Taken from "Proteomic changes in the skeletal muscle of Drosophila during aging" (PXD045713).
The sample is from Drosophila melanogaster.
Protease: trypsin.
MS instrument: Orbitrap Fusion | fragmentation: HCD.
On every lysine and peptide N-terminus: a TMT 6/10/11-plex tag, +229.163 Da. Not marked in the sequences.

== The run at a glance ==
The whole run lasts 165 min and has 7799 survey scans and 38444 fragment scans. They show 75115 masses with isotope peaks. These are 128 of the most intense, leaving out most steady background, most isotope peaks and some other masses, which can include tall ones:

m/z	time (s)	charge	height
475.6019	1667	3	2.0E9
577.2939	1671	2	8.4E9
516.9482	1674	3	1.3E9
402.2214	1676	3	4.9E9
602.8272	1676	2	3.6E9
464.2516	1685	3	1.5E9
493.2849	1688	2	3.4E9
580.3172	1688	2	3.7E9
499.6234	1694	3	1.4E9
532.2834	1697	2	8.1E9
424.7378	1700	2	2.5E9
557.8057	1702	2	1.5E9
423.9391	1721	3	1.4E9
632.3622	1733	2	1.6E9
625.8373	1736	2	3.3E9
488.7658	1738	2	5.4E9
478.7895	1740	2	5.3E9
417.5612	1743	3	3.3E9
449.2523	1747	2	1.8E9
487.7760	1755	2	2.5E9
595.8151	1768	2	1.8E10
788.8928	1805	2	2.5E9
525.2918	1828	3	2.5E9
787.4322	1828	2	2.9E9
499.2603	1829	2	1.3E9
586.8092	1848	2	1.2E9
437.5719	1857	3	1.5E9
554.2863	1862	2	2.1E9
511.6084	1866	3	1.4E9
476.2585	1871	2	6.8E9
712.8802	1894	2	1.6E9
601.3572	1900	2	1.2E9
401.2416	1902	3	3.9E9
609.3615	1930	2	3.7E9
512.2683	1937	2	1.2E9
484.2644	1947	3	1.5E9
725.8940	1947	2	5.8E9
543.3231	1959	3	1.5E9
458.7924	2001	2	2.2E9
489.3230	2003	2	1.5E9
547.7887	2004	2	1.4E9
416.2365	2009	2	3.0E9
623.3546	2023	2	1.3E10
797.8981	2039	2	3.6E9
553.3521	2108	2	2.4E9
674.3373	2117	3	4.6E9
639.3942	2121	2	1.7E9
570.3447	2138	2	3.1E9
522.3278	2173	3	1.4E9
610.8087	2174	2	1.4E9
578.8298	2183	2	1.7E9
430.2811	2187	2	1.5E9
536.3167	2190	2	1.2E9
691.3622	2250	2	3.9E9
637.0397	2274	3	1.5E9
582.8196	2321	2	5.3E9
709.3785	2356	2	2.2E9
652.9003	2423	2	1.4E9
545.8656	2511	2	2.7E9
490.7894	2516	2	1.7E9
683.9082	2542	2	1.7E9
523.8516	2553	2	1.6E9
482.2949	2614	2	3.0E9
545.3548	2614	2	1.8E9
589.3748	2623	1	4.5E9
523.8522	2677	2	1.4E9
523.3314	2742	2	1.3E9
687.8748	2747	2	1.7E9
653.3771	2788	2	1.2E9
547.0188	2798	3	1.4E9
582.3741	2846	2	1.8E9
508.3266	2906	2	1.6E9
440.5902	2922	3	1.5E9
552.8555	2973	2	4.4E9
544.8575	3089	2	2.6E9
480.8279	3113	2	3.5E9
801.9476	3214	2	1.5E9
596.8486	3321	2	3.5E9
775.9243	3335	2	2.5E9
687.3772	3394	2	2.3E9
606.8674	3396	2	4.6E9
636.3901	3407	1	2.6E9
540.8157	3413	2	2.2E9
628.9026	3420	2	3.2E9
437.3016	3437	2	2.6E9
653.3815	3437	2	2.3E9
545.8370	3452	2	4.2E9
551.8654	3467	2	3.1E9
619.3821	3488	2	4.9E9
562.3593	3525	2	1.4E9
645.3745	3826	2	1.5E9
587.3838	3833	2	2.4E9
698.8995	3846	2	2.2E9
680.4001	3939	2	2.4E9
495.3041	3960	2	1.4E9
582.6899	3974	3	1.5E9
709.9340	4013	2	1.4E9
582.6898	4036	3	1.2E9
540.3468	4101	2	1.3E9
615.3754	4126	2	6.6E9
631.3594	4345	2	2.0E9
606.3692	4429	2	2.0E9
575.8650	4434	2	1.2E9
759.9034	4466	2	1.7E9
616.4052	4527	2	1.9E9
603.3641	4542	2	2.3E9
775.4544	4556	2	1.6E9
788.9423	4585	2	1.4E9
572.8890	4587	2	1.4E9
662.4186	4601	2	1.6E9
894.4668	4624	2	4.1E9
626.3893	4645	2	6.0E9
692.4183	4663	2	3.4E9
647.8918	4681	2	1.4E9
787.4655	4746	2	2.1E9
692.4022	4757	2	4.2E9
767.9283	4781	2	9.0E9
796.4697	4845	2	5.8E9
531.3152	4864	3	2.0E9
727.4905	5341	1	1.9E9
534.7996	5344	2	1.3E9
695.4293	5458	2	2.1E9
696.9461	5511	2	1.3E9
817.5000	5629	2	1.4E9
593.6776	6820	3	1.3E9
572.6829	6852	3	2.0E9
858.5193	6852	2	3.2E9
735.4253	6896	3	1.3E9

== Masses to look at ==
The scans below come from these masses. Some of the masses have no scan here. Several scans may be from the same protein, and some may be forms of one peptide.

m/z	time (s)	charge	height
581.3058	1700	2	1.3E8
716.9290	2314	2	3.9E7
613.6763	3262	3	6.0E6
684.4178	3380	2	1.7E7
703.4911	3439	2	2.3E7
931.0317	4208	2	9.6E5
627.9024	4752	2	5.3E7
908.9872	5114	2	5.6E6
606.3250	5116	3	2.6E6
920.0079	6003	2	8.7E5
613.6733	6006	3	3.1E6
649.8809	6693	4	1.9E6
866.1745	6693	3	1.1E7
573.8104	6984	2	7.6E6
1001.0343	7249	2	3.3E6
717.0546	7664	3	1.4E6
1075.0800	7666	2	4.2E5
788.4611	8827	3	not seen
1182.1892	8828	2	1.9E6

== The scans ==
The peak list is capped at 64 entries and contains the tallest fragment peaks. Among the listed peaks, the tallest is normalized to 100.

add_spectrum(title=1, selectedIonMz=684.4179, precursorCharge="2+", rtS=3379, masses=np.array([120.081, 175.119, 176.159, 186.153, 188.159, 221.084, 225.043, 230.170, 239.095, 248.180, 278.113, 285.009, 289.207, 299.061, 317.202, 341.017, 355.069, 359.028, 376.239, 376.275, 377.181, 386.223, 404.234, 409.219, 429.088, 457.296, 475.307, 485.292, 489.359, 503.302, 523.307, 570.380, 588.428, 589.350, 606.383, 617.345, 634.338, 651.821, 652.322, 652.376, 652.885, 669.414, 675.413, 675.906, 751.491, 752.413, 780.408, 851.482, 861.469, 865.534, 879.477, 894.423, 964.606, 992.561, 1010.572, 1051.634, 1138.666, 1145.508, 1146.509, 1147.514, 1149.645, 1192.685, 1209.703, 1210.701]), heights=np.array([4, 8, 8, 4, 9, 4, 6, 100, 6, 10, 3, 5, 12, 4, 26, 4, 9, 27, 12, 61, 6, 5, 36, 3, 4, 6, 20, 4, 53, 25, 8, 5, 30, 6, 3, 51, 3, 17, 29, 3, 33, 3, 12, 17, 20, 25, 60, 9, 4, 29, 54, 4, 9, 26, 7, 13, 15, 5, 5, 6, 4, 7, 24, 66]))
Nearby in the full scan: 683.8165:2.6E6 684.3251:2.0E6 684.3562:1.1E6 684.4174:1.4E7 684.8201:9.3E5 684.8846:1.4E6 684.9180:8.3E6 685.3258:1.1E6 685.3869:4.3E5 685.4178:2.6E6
Fragment annotation:
ion	m/z
y1 +K	376.275
y2 +L	489.359
y3 +V	588.428
y4 +Y	751.491
y5 +N	865.534
y6 +V	964.606
y7 +S	1051.634
b1 +S	317.202
b2 +S	404.234
b3 +V	503.302
b4 +N	617.345
b5 +Y	780.408
b6 +V	879.477
b7 +L	992.561
b2-H2O	386.223
b3-H2O	485.292
b6-H2O	861.469
a1	289.207
a2	376.239
a3	475.307
a4	589.350
a5	752.413
a6	851.482
prec-H2O(2+)	675.413
prec-NH3(2+)	675.906
int(NY)	278.113
int(VNY)	377.181
intact tag	230.170
First choice: SSVNYVLK [0.99]
Source protein: Probable cytochrome P450 6w1 (Cyp6w1, Q9V9L1)

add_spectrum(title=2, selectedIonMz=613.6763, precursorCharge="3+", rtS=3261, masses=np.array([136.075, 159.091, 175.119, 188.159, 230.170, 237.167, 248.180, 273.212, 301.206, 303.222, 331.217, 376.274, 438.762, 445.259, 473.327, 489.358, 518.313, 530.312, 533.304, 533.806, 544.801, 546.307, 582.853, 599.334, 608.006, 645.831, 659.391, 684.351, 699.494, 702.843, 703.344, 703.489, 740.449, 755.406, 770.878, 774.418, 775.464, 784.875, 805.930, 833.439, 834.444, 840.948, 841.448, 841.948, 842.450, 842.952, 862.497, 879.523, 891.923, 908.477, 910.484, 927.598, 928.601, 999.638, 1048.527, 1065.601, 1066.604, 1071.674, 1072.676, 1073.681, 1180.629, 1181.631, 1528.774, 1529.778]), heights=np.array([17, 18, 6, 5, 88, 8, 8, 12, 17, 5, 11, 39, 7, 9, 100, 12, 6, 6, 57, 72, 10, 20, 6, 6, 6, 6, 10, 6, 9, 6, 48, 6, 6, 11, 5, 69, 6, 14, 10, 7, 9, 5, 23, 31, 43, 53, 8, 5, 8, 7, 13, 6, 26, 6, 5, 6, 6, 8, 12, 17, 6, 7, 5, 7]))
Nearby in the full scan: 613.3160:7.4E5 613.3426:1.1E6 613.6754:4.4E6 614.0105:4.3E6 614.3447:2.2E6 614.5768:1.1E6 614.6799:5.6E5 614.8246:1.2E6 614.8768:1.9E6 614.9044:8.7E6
Fragment annotation:
ion	m/z
y1 +K	376.274
y2 +P	473.327
y2(2+)	237.167
y5 +SYR	879.523
y6 +W	1065.601
y6(2+)	533.304
y7 +D	1180.629
b1 +T	331.217
b2 +N	445.259
b3 +T	546.307
b4 +I	659.391
b5 +D	774.418
y4-NH3	775.464
y5-NH3	862.497
a1	303.222
a3	518.313
Y immonium	136.075
W immonium	159.091
intact tag	230.170
y6(2+) M+1	533.806
y6 M+1	1066.604
y7 M+1	1181.631
First choice: TNTIDWSYRPK [0.99]
Source protein: Cytosolic beta-glucosidase (Dmel\CG9701, Q9VV98)

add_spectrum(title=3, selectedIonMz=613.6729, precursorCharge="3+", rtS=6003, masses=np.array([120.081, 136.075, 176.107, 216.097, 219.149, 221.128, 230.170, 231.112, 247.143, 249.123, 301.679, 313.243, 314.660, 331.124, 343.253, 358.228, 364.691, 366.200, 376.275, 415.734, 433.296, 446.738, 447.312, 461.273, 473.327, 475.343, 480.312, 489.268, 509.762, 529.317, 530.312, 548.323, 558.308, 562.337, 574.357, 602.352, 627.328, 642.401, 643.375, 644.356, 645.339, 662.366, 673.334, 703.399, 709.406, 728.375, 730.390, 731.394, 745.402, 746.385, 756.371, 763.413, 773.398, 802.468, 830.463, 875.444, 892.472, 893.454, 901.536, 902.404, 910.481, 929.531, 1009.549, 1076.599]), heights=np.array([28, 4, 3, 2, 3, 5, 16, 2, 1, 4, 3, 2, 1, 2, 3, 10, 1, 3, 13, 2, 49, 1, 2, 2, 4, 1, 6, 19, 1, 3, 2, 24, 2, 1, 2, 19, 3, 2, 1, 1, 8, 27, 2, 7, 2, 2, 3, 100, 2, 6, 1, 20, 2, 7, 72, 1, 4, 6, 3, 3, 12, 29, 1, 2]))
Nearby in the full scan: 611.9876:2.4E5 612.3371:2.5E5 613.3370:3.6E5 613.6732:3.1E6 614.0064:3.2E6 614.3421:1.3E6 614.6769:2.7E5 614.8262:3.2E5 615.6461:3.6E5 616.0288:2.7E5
Fragment annotation:
ion	m/z
y1 +K	376.275
y2 +G	433.296
y3 +D	548.323
y4 +N	662.366
y5 +T	763.413
y6 +F	910.481
y7 +V	1009.549
b1 +Q	358.228
b2 +M	489.268
b3 +L	602.352
b4 +E	731.394
b5 +V	830.463
b6 +V	929.531
b7 +F	1076.599
y3-H2O	530.312
y4-H2O	644.356
y4-NH3	645.339
y5-H2O	745.402
y5-NH3	746.385
y6-H2O	892.472
y6-NH3	893.454
y6-H2O(2+)	446.738
a2	461.273
a3	574.357
a4	703.399
a5	802.468
a6	901.536
int(TN)	216.097
int(VF-CO)	219.149
int(FT-CO)	221.128
int(FT-H2O)	231.112
int(VF)	247.143
int(FT)	249.123
int(TND)	331.124
F immonium	120.081
intact tag	230.170
First choice: QMLEVVFTNDGK [0.99]
Source protein: E3 UFM1-protein ligase 1 homolog (Ufl1, Q9VI55)

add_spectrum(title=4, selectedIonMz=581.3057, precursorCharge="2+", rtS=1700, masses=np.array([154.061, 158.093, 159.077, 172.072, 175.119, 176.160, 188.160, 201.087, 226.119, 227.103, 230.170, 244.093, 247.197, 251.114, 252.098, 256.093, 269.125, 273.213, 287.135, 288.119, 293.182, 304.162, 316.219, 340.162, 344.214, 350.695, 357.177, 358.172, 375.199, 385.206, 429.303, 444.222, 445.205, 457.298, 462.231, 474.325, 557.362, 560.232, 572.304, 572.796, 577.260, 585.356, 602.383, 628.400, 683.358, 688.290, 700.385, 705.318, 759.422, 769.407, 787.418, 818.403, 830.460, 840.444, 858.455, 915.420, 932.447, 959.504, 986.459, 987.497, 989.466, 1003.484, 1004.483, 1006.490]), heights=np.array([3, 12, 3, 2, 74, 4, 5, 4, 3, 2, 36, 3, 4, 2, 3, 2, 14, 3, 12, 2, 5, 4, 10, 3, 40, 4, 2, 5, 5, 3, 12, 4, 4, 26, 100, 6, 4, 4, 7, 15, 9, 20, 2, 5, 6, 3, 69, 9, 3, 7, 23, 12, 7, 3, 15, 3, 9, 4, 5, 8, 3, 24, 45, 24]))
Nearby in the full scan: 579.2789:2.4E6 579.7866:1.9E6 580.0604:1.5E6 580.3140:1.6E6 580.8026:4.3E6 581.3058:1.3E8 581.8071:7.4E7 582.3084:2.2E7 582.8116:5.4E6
Fragment annotation:
ion	m/z
y1 +R	175.119
y2 +E	304.162
y3 +A	375.199
y4 +S	462.231
y5 +D	577.260
y6 +Q	705.318
y7 +L	818.403
b1 +N	344.214
b2 +L	457.298
b3 +Q	585.356
b4 +D	700.385
b5 +S	787.418
b6 +A	858.455
b7 +E	987.497
y1-NH3	158.093
y2-NH3	287.135
y3-NH3	358.172
y4-H2O	444.222
y4-NH3	445.205
y5-NH3	560.232
y6-NH3	688.290
b4-NH3	683.358
b5-H2O	769.407
b6-H2O	840.444
a1	316.219
a2	429.303
a3	557.362
a5	759.422
a6	830.460
a7	959.504
prec-H2O(2+)	572.304
prec-NH3(2+)	572.796
int(SA)	159.077
int(AE)	201.087
int(QD)	244.093
int(SAE)	288.119
int(LQD)	357.177
intact tag	230.170
First choice: NLQDSAER [0.99]
Source protein: Probable cytochrome P450 6w1 (Cyp6w1, Q9V9L1)

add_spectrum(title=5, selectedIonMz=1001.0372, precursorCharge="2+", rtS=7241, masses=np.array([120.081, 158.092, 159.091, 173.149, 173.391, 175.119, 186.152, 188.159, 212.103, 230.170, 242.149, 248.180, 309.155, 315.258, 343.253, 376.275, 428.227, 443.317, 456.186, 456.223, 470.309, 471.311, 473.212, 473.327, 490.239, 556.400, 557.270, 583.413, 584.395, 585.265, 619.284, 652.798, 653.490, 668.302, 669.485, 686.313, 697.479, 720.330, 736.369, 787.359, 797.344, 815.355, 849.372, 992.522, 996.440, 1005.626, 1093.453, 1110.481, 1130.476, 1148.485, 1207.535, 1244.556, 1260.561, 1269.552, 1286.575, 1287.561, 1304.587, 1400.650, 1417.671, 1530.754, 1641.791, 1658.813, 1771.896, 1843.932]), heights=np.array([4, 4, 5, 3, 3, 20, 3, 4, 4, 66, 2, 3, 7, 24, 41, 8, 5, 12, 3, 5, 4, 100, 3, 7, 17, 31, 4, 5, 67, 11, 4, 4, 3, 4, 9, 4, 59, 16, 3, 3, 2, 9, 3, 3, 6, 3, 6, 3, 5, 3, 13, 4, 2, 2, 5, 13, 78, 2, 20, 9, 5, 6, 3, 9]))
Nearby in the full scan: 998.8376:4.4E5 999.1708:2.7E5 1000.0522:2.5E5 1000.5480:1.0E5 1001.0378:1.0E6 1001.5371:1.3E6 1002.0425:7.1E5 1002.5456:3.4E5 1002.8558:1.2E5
Fragment annotation:
ion	m/z
y1 +R	175.119
y3 +WE	490.239
y4 +E	619.284
y5 +T	720.330
y6 +E	849.372
y7 +F	996.440
y8 +N	1110.481
y9 +P	1207.535
y10 +P	1304.587
y10(2+)	652.798
y11 +L	1417.671
y12 +I	1530.754
y13 +Q	1658.813
b1 +L	343.253
b2 +Q	471.311
b3 +I	584.395
b4 +L	697.479
b7 +PPN	1005.626
y1-NH3	158.092
y3-NH3	473.212
y8-NH3	1093.453
y10-H2O	1286.575
y10-NH3	1287.561
y11-NH3	1400.650
y13-NH3	1641.791
a1	315.258
a2	443.317
a3	556.400
a4	669.485
prec-NH3(2+)	992.522
int(PN)	212.103
int(QI)	242.149
int(PPN)	309.155
int(PPNF)	456.223
int(PPNFE)	585.265
int(PPNFET)	686.313
F immonium	120.081
W immonium	159.091
intact tag	230.170
First choice: LQILPPNFETEWER [0.99]
Source protein: valine--tRNA ligase (ValRS-m, Q9VSR7)

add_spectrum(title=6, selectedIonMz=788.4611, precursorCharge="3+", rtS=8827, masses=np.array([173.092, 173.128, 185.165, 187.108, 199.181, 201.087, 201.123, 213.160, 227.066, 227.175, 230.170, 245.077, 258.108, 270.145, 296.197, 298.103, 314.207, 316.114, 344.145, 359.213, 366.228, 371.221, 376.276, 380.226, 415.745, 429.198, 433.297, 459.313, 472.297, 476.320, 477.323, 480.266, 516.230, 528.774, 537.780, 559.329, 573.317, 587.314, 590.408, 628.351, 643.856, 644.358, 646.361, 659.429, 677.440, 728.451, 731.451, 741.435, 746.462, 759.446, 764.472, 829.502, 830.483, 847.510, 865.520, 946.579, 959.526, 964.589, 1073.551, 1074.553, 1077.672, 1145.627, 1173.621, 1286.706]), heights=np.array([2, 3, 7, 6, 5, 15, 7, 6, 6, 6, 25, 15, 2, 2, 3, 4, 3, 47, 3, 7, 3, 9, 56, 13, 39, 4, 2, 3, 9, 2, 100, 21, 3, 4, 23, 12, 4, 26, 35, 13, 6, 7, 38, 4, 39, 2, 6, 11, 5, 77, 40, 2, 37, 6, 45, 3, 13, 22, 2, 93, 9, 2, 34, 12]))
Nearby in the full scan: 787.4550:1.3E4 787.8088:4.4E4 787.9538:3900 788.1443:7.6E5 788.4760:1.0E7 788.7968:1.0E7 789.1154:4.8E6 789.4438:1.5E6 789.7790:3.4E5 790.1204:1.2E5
Fragment annotation:
ion	m/z
y1 +K	376.276
y2 +T	477.323
y3 +L	590.408
y4 +S	677.440
y5 +S	764.472
y6 +T	865.520
y7 +V	964.589
y8 +I	1077.672
b1 +E	359.213
b2 +L	472.297
b3 +S	559.329
b4 +S	646.361
b5 +I	759.446
b6 +A	830.483
b7 +E	959.526
b8 +D	1074.553
b9 +V	1173.621
b10 +I	1286.706
y2-H2O	459.313
y4-H2O	659.429
y5-H2O	746.462
y6-H2O	847.510
y7-H2O	946.579
b4-H2O	628.351
b5-H2O	741.435
a5	731.451
a9	1145.627
int(AE-CO)	173.092
int(LS-CO)	173.128
int(VI-CO)	185.165
int(II-CO)	199.181
int(AE)	201.087
int(LS)	201.123
int(VI)	213.160
int(ED-H2O)	227.066
int(II)	227.175
int(ED)	245.077
int(IVT-H2O)	296.197
int(AED-H2O)	298.103
int(IVT)	314.207
int(AED)	316.114
int(EDV)	344.145
int(IAED)	429.198
intact tag	230.170
First choice: ELSSIAEDVIIVTSSLTK [0.99]
Source protein: Coatomer subunit gamma (gammaCOP, Q8I0G5)

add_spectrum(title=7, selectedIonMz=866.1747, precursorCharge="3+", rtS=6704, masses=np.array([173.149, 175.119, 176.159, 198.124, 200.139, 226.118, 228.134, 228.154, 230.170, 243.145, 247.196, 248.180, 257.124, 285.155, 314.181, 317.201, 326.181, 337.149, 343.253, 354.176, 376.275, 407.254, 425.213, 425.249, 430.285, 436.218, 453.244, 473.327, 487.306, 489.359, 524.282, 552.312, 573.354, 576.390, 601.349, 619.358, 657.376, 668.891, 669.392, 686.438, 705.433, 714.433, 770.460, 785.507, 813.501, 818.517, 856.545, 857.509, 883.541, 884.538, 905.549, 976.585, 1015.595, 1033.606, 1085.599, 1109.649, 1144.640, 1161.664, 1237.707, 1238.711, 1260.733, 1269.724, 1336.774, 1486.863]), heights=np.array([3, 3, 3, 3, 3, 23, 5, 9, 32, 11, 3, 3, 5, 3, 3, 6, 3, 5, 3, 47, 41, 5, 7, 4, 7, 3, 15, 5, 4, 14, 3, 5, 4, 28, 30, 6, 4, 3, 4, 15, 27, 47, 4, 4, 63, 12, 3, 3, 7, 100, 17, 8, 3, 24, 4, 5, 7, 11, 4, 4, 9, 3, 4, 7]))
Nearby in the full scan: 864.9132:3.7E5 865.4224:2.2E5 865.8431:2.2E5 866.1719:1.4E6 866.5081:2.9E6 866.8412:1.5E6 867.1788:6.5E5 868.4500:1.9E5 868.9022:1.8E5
Fragment annotation:
ion	m/z
y1 +K	376.275
y2 +L	489.359
y3 +S	576.390
y4 +E	705.433
y5 +L	818.517
y6 +S	905.549
y7 +A	976.585
y8 +G	1033.606
y9 +Q	1161.664
y10 +V	1260.733
b1 +S	317.201
b2 +I	430.285
b3 +G	487.306
b4 +N	601.349
b5 +I	714.433
b6 +V	813.501
b7 +A	884.538
b9 +PQ	1109.649
b10 +Q	1237.707
b11 +V	1336.774
y8-H2O	1015.595
y9-NH3	1144.640
a4	573.354
a5	686.438
a6	785.507
a7	856.545
int(PQ-CO)	198.124
int(NI-CO)	200.139
int(PQ)	226.118
int(NI)	228.134
int(QQ)	257.124
int(IGN)	285.155
int(PQQ)	354.176
int(APQQ)	425.213
int(PQQV)	453.244
int(PQQVV)	552.312
intact tag	230.170
b10 M+1	1238.711
First choice: SIGNIVAPQQVVQGASLESLK [0.99]
Source protein: valine--tRNA ligase (ValRS-m, Q9VSR7)

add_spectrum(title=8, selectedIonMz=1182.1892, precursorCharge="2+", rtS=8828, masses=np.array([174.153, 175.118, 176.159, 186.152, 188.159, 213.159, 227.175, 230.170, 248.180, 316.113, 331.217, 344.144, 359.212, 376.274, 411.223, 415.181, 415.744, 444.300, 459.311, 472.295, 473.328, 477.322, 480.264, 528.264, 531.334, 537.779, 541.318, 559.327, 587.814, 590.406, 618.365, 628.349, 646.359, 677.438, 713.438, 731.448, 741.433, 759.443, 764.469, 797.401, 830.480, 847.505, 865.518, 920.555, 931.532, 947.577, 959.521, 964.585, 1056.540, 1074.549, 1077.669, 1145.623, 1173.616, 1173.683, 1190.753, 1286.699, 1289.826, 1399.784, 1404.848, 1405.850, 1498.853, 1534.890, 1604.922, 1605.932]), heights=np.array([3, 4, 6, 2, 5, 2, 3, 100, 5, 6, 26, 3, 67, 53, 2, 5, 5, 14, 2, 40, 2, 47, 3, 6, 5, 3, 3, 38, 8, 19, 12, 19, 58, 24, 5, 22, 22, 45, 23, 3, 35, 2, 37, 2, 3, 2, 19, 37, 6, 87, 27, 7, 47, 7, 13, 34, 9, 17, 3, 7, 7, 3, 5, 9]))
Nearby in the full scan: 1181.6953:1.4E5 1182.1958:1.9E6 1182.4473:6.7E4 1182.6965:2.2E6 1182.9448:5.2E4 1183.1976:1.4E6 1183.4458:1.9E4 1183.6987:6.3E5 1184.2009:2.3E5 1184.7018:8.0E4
Same neutral mass as scan 6, at another charge and at about the same time. The peaks in common include that scan's y1, y2, y3, y4, y5, y6, y7 and y8.
Fragment annotation:
ion	m/z
y1 +K	376.274
y2 +T	477.322
y3 +L	590.406
y4 +S	677.438
y5 +S	764.469
y6 +T	865.518
y7 +V	964.585
y8 +I	1077.669
y9 +I	1190.753
y10 +V	1289.826
y11 +D	1404.848
y13 +AE	1604.922
b1 +E	359.212
b2 +L	472.295
b3 +S	559.327
b4 +S	646.359
b5 +I	759.443
b6 +A	830.480
b7 +E	959.521
b8 +D	1074.549
b9 +V	1173.616
b10 +I	1286.699
b11 +I	1399.784
b12 +V	1498.853
y2-H2O	459.311
y6-H2O	847.505
b3-H2O	541.318
b4-H2O	628.349
b5-H2O	741.433
b8-H2O	1056.540
a1	331.217
a2	444.300
a3	531.334
a4	618.365
a5	731.448
a7	931.532
a9	1145.623
int(VI)	213.159
int(II)	227.175
int(AED)	316.113
int(EDV)	344.144
int(AEDV)	415.181
intact tag	230.170
y13 M+1	1605.932
First choice: ELSSIAEDVIIVTSSLTK [0.99]
Source protein: Coatomer subunit gamma (gammaCOP, Q8I0G5)

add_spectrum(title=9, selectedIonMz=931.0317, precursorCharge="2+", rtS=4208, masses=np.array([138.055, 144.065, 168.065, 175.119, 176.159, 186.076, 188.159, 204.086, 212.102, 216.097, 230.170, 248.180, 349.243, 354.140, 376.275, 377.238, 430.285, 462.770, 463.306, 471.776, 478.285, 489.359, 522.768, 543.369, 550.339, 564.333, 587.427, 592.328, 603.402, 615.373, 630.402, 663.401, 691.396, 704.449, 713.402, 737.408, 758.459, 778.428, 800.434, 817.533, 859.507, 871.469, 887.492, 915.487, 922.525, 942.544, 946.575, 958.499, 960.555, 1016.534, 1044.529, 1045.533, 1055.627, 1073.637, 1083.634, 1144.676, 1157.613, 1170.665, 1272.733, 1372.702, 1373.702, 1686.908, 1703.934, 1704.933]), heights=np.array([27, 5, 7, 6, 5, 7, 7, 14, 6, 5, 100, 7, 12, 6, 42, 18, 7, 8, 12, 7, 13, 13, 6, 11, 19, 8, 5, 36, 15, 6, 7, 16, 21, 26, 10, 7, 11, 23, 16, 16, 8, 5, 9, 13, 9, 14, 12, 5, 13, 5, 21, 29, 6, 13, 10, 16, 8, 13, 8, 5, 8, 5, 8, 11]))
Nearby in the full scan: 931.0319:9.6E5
Fragment annotation:
ion	m/z
y1 +K	376.275
y2 +L	489.359
y3 +N	603.402
y4 +T	704.449
y5 +I	817.533
y6 +E	946.575
y7 +H	1083.634
y8 +S	1170.665
b1 +F	377.238
b2 +T	478.285
b3 +N	592.328
b4 +V	691.396
b5 +S	778.428
b6 +H	915.487
b7 +E	1044.529
b7(2+)	522.768
b8 +I	1157.613
b10 +TN	1372.702
a1	349.243
a3	564.333
a4	663.401
a6	887.492
a7	1016.534
prec-NH3(2+)	922.525
int(TN)	216.097
int(SHE)	354.140
intact tag	230.170
b10 M+1	1373.702
First choice: FTNVSHEITNLK [0.99]
Source protein: Nuclear pore complex protein Nup58 (Nup58, Q9VDV3)

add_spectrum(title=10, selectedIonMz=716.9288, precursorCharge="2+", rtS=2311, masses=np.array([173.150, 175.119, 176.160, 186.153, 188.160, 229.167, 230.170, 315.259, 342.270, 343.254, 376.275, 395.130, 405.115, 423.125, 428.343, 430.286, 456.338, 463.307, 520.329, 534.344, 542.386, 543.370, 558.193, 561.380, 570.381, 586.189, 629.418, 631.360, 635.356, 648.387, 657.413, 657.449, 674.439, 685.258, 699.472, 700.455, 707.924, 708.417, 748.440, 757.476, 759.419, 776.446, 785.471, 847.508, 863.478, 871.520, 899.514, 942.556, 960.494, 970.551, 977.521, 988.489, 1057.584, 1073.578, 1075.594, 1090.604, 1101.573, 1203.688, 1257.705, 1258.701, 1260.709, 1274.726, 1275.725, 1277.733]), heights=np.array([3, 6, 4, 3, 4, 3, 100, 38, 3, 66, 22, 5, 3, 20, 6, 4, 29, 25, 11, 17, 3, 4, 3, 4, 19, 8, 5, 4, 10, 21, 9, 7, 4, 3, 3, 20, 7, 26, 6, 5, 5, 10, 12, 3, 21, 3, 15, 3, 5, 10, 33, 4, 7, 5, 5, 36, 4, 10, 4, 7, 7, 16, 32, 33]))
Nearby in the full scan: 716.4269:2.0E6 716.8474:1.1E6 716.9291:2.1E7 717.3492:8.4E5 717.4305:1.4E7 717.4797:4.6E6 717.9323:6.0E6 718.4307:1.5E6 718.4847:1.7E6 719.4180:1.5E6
Fragment annotation:
ion	m/z
y1 +K	376.275
y2 +S	463.307
y3 +A	534.344
y4 +N	648.387
y5 +Q	776.446
y6 +S	863.478
y7 +N	977.521
y8 +I	1090.604
b1 +I	343.254
b2 +I	456.338
b3 +N	570.381
b4 +S	657.413
b5 +Q	785.471
b6 +N	899.514
b7 +A	970.551
b8 +S	1057.584
y4-NH3	631.360
y5-NH3	759.419
y7-NH3	960.494
y8-NH3	1073.578
a1	315.259
a2	428.343
a3	542.386
a4	629.418
a5	757.476
a6	871.520
a7	942.556
prec-H2O(2+)	707.924
prec-NH3(2+)	708.417
intact tag	230.170
First choice: IINSQNASK [0.99]
Source protein: Hermes, isoform A (hrm, Q7JWI7)

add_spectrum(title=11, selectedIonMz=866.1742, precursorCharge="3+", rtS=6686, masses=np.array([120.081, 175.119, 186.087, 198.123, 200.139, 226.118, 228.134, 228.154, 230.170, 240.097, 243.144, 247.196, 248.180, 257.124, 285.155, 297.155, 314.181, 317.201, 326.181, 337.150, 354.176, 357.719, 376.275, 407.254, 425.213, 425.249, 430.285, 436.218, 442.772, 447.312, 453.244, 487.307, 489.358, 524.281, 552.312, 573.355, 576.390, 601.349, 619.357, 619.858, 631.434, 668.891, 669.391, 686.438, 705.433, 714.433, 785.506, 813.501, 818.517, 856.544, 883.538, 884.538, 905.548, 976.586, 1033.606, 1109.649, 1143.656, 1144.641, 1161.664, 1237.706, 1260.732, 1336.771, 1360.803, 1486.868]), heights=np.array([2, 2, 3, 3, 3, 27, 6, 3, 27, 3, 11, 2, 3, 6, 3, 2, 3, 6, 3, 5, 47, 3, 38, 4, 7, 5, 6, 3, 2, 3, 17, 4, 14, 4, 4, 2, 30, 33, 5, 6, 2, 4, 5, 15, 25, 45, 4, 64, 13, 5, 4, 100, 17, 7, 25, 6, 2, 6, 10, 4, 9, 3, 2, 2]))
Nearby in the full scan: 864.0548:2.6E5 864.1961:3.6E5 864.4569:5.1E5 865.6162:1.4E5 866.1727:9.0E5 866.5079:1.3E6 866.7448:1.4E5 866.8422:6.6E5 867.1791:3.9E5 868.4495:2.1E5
Same precursor as scan 7 and at about the same time. Shared peaks include that scan's y3, y4, y5, y6, y7, y8, y9 and y10.
Fragment annotation:
ion	m/z
y1 +K	376.275
y2 +L	489.358
y3 +S	576.390
y4 +E	705.433
y5 +L	818.517
y6 +S	905.548
y7 +A	976.586
y8 +G	1033.606
y9 +Q	1161.664
y10 +V	1260.732
b1 +S	317.201
b2 +I	430.285
b3 +G	487.307
b4 +N	601.349
b5 +I	714.433
b6 +V	813.501
b7 +A	884.538
b9 +PQ	1109.649
b10 +Q	1237.706
b11 +V	1336.771
y9-H2O	1143.656
y9-NH3	1144.641
a4	573.355
a5	686.438
a6	785.506
a7	856.544
int(QG)	186.087
int(PQ-CO)	198.123
int(NI-CO)	200.139
int(PQ)	226.118
int(NI)	228.134
int(QQ)	257.124
int(IGN)	285.155
int(APQ)	297.155
int(PQQ)	354.176
int(APQQ)	425.213
int(PQQV)	453.244
int(PQQVV)	552.312
intact tag	230.170
First choice: SIGNIVAPQQVVQGASLESLK [0.99]
Source protein: valine--tRNA ligase (ValRS-m, Q9VSR7)

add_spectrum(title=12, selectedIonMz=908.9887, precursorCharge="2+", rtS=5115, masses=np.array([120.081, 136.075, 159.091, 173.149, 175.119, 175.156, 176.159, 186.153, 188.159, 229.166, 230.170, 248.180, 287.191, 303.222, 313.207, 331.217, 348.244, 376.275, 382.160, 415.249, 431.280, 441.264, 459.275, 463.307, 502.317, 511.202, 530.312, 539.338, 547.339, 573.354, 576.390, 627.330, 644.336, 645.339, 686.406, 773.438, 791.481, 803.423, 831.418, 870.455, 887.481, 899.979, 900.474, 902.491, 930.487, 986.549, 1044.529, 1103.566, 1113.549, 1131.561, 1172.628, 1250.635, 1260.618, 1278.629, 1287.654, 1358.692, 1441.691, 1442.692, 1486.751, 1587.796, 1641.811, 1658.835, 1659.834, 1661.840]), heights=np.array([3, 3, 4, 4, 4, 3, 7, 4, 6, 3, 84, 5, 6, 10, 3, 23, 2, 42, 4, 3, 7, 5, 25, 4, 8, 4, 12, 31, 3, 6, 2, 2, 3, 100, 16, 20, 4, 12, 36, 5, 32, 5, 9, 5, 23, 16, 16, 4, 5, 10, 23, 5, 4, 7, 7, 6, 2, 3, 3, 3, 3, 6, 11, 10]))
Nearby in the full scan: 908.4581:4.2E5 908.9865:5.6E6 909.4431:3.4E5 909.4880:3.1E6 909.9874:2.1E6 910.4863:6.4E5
Fragment annotation:
ion	m/z
y1 +K	376.275
y2 +Y	539.338
y3 +F	686.406
y4 +S	773.438
y5 +N	887.481
y6 +V	986.549
y7 +W	1172.628
y8 +D	1287.654
y8(2+)	644.336
y9 +A	1358.692
y10 +Q	1486.751
b1 +T	331.217
b2 +Q	459.275
b3 +A	530.312
b4 +D	645.339
b5 +W	831.418
b6 +V	930.487
b7 +N	1044.529
b8 +S	1131.561
b9 +F	1278.629
b10 +Y	1441.691
y5-NH3	870.455
b2-H2O	441.264
b4-H2O	627.330
b8-H2O	1113.549
b9-H2O	1260.618
a1	303.222
a2	431.280
a3	502.317
a5	803.423
a6	902.491
a8	1103.566
a9	1250.635
prec-H2O(2+)	899.979
prec-NH3(2+)	900.474
F immonium	120.081
Y immonium	136.075
W immonium	159.091
intact tag	230.170
b10 M+1	1442.692
First choice: TQADWVNSFYK [0.99]
Source protein: E3 UFM1-protein ligase 1 homolog (Ufl1, Q9VI55)

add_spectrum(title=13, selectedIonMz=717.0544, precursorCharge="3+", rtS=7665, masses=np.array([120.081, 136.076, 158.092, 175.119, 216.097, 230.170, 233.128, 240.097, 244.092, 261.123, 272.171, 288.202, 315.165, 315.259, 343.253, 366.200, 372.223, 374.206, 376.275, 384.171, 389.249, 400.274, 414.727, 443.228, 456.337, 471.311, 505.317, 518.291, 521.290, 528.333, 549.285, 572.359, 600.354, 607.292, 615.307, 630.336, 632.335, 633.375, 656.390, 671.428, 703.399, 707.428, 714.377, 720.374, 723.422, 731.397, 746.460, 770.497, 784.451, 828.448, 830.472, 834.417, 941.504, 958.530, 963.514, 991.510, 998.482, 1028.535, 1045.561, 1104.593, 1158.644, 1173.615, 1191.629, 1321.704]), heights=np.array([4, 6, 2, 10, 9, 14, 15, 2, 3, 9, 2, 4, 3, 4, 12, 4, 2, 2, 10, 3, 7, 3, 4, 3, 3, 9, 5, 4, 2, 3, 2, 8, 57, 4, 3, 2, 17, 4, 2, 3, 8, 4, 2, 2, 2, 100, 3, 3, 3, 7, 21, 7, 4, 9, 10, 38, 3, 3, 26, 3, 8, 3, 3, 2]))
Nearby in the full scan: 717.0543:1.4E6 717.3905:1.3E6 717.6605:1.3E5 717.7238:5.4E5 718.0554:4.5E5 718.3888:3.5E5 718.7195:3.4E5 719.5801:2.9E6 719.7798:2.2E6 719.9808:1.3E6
Fragment annotation:
ion	m/z
y1 +R	175.119
y2 +L	288.202
y3 +T	389.249
y4 +E	518.291
y5 +N	632.335
y7 +VV	830.472
y8 +Q	958.530
y9 +S	1045.561
y10 +L	1158.644
y11 +Y	1321.704
b1 +I	343.253
b2 +Q	471.311
b3 +E	600.354
b4 +M	731.397
b5 +P	828.448
b6 +Y	991.510
b7 +L	1104.593
b8 +S	1191.629
y1-NH3	158.092
y3-NH3	372.223
y5-NH3	615.307
y8-NH3	941.504
y9-NH3	1028.535
b8-H2O	1173.615
a1	315.259
a3	572.359
a4	703.399
a6	963.514
int(SQ)	216.097
int(PY-CO)	233.128
int(NE)	244.092
int(PY)	261.123
int(SQV)	315.165
int(PYL)	374.206
Y immonium	136.076
intact tag	230.170
First choice: IQEMPYLSQVVNETLR [0.99]
Source protein: Probable cytochrome P450 6w1 (Cyp6w1, Q9V9L1)

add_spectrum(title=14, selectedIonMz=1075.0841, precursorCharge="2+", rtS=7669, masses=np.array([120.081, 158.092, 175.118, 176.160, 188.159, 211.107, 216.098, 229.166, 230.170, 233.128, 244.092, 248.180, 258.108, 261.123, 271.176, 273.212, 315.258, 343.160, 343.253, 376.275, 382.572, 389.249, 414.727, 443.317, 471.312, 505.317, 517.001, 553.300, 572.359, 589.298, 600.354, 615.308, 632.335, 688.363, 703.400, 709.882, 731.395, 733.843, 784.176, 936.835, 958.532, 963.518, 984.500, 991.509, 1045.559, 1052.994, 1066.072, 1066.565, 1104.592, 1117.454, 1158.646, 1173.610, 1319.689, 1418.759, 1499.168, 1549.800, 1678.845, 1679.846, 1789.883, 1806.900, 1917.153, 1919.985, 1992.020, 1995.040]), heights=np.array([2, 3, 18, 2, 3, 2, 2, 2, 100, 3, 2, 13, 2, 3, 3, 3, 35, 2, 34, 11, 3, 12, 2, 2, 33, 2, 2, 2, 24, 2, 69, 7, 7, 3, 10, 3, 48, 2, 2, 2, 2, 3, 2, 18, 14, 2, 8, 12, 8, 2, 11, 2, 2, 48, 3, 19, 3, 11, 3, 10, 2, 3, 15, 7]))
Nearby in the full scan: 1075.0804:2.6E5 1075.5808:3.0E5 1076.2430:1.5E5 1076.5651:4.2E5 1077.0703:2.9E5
The same neutral mass as scan 13, in a different charge state and at about the same time. The peaks in common include scan 13's b6, b7, y1, y3, y5, y8, y9 and y10.
Fragment annotation:
ion	m/z
y1 +R	175.118
y3 +TL	389.249
y5 +NE	632.335
y8 +QVV	958.532
y9 +S	1045.559
y10 +L	1158.646
y12(2+) +PY	709.882
y13 +M	1549.800
y14 +E	1678.845
y15 +Q	1806.900
b1 +I	343.253
b2 +Q	471.312
b3 +E	600.354
b4 +M	731.395
b6 +PY	991.509
b7 +L	1104.592
b9 +SQ	1319.689
b10 +V	1418.759
y1-NH3	158.092
y2-NH3	271.176
y5-NH3	615.308
y15-NH3	1789.883
b8-H2O	1173.610
a1	315.258
a2	443.317
a3	572.359
a4	703.400
a6	963.518
prec-H2O(2+)	1066.072
prec-NH3(2+)	1066.565
int(SQ)	216.098
int(PY-CO)	233.128
int(NE)	244.092
int(QE)	258.108
int(PY)	261.123
int(VNE)	343.160
int(PYLSQ)	589.298
int(PYLSQV)	688.363
intact tag	230.170
First choice: IQEMPYLSQVVNETLR [0.90]
Source protein: Probable cytochrome P450 6w1 (Cyp6w1, Q9V9L1)

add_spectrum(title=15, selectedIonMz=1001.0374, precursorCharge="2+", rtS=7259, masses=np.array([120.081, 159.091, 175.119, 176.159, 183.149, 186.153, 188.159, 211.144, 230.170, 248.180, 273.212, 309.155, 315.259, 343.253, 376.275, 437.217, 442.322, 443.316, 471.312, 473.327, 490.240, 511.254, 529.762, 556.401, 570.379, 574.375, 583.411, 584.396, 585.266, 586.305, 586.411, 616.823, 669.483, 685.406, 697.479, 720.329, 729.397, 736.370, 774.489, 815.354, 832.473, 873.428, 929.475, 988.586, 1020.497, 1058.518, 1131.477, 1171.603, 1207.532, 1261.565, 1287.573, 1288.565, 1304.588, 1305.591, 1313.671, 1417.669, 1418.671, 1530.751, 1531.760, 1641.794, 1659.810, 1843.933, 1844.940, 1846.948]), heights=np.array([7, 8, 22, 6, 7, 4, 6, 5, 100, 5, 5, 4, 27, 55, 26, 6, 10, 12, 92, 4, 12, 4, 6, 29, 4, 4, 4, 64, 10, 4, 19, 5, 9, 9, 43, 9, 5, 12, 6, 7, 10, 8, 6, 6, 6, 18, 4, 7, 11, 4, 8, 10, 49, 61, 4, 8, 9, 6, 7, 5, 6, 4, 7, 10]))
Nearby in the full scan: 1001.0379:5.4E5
The same precursor as scan 5 and at about the same time. Recurring here: scan 5's b4, y1, y3, y5, y9, y10, y11 and y12.
Fragment annotation:
ion	m/z
y1 +R	175.119
y3 +WE	490.240
y5 +TE	720.329
y9	1207.532
y10 +P	1304.588
y11 +L	1417.669
y12 +I	1530.751
b1 +L	343.253
b2 +Q	471.312
b3 +I	584.396
b4 +L	697.479
y13-NH3	1641.794
a1	315.259
a2	443.316
a3	556.401
a4	669.483
int(LP-CO)	183.149
int(LP)	211.144
int(PPN)	309.155
int(PPNFE)	585.266
F immonium	120.081
W immonium	159.091
intact tag	230.170
y10 M+1	1305.591
y11 M+1	1418.671
y12 M+1	1531.760
First choice: LQILPPNFETEWER [0.99]
Source protein: valine--tRNA ligase (ValRS-m, Q9VSR7)

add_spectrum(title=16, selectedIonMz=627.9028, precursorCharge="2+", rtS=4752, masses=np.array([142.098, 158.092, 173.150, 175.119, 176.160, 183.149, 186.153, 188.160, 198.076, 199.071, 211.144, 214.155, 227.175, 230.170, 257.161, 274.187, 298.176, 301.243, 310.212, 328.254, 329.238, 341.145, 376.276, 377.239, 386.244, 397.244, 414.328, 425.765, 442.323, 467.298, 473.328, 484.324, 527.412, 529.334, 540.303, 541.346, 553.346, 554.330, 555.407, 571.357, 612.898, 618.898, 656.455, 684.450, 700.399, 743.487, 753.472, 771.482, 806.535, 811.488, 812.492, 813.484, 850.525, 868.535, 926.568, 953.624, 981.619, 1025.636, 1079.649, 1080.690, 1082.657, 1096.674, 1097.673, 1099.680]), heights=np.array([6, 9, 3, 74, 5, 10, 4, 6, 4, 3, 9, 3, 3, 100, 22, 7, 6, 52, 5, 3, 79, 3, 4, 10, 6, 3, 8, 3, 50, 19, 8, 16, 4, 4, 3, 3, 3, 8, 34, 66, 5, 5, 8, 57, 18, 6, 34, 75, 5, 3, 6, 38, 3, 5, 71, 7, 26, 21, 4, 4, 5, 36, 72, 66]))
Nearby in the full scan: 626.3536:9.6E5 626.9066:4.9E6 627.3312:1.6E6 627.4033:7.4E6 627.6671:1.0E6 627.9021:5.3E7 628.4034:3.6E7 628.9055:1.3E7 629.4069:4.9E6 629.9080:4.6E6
Fragment annotation:
ion	m/z
y1 +R	175.119
y2 +V	274.187
y4 +PI	484.324
y5 +S	571.357
y6 +E	700.399
y7 +L	813.484
y8 +I	926.568
b1 +V	329.238
b2 +I	442.323
b3 +L	555.407
b4 +E	684.450
b5 +S	771.482
b6 +P	868.535
b7 +I	981.619
b8 +V	1080.690
y1-NH3	158.092
y2-NH3	257.161
y4-NH3	467.298
y5-H2O	553.346
y5-NH3	554.330
b5-H2O	753.472
b6-H2O	850.525
a1	301.243
a2	414.328
a3	527.412
a4	656.455
a5	743.487
a7	953.624
prec-H2O(2+)	618.898
int(PI-CO)	183.149
int(PI)	211.144
int(IL)	227.175
int(SPI)	298.176
int(PIV)	310.212
int(SPIV)	397.244
intact tag	230.170
First choice: VILESPIVR [0.99]
Source protein: Coatomer subunit gamma (gammaCOP, Q8I0G5)

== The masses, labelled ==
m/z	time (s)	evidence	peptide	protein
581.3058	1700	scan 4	NLQDSAER	Cyp6w1
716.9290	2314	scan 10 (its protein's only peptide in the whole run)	IINSQNASK	hrm (rests on one peptide)
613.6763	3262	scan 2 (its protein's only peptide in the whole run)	TNTIDWSYRPK	Cytosolic beta-glucosidase (Q9VV98) (rests on one peptide)
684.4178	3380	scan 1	SSVNYVLK	Cyp6w1
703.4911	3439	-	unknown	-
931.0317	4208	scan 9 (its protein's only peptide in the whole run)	FTNVSHEITNLK	Nup58 (rests on one peptide)
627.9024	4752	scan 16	VILESPIVR	gammaCOP
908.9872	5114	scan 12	TQADWVNSFYK	Ufl1
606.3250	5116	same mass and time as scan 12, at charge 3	TQADWVNSFYK	Ufl1
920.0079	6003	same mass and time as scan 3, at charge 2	QMLEVVFTNDGK	Ufl1
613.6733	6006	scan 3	QMLEVVFTNDGK	Ufl1
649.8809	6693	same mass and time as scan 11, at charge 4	SIGNIVAPQQVVQGASLESLK	ValRS-m
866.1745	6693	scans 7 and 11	SIGNIVAPQQVVQGASLESLK	ValRS-m
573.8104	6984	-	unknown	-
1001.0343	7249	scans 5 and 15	LQILPPNFETEWER	ValRS-m
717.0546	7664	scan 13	IQEMPYLSQVVNETLR	Cyp6w1
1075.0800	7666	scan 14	IQEMPYLSQVVNETLR	Cyp6w1
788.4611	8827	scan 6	ELSSIAEDVIIVTSSLTK	gammaCOP
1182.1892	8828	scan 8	ELSSIAEDVIIVTSSLTK	gammaCOP

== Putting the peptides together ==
- Scans 1, 4, 13 and 14: 3 peptides of Probable cytochrome P450 6w1 (Cyp6w1, Q9V9L1). These scans cover residues 156-163, 249-256 and 350-365 of its 514 residues.
- Scans 3 and 12: 2 peptides of E3 UFM1-protein ligase 1 homolog (Ufl1, Q9VI55). These scans cover residues 43-54 and 248-258 of its 782 residues.
- Scans 5, 7, 11 and 15: 2 peptides of valine--tRNA ligase (ValRS-m, Q9VSR7). These scans cover residues 444-457 and 599-619 of its 994 residues.
- Scans 6, 8 and 16: 2 peptides of Coatomer subunit gamma (gammaCOP, Q8I0G5). These scans cover residues 99-116 and 489-497 of its 883 residues.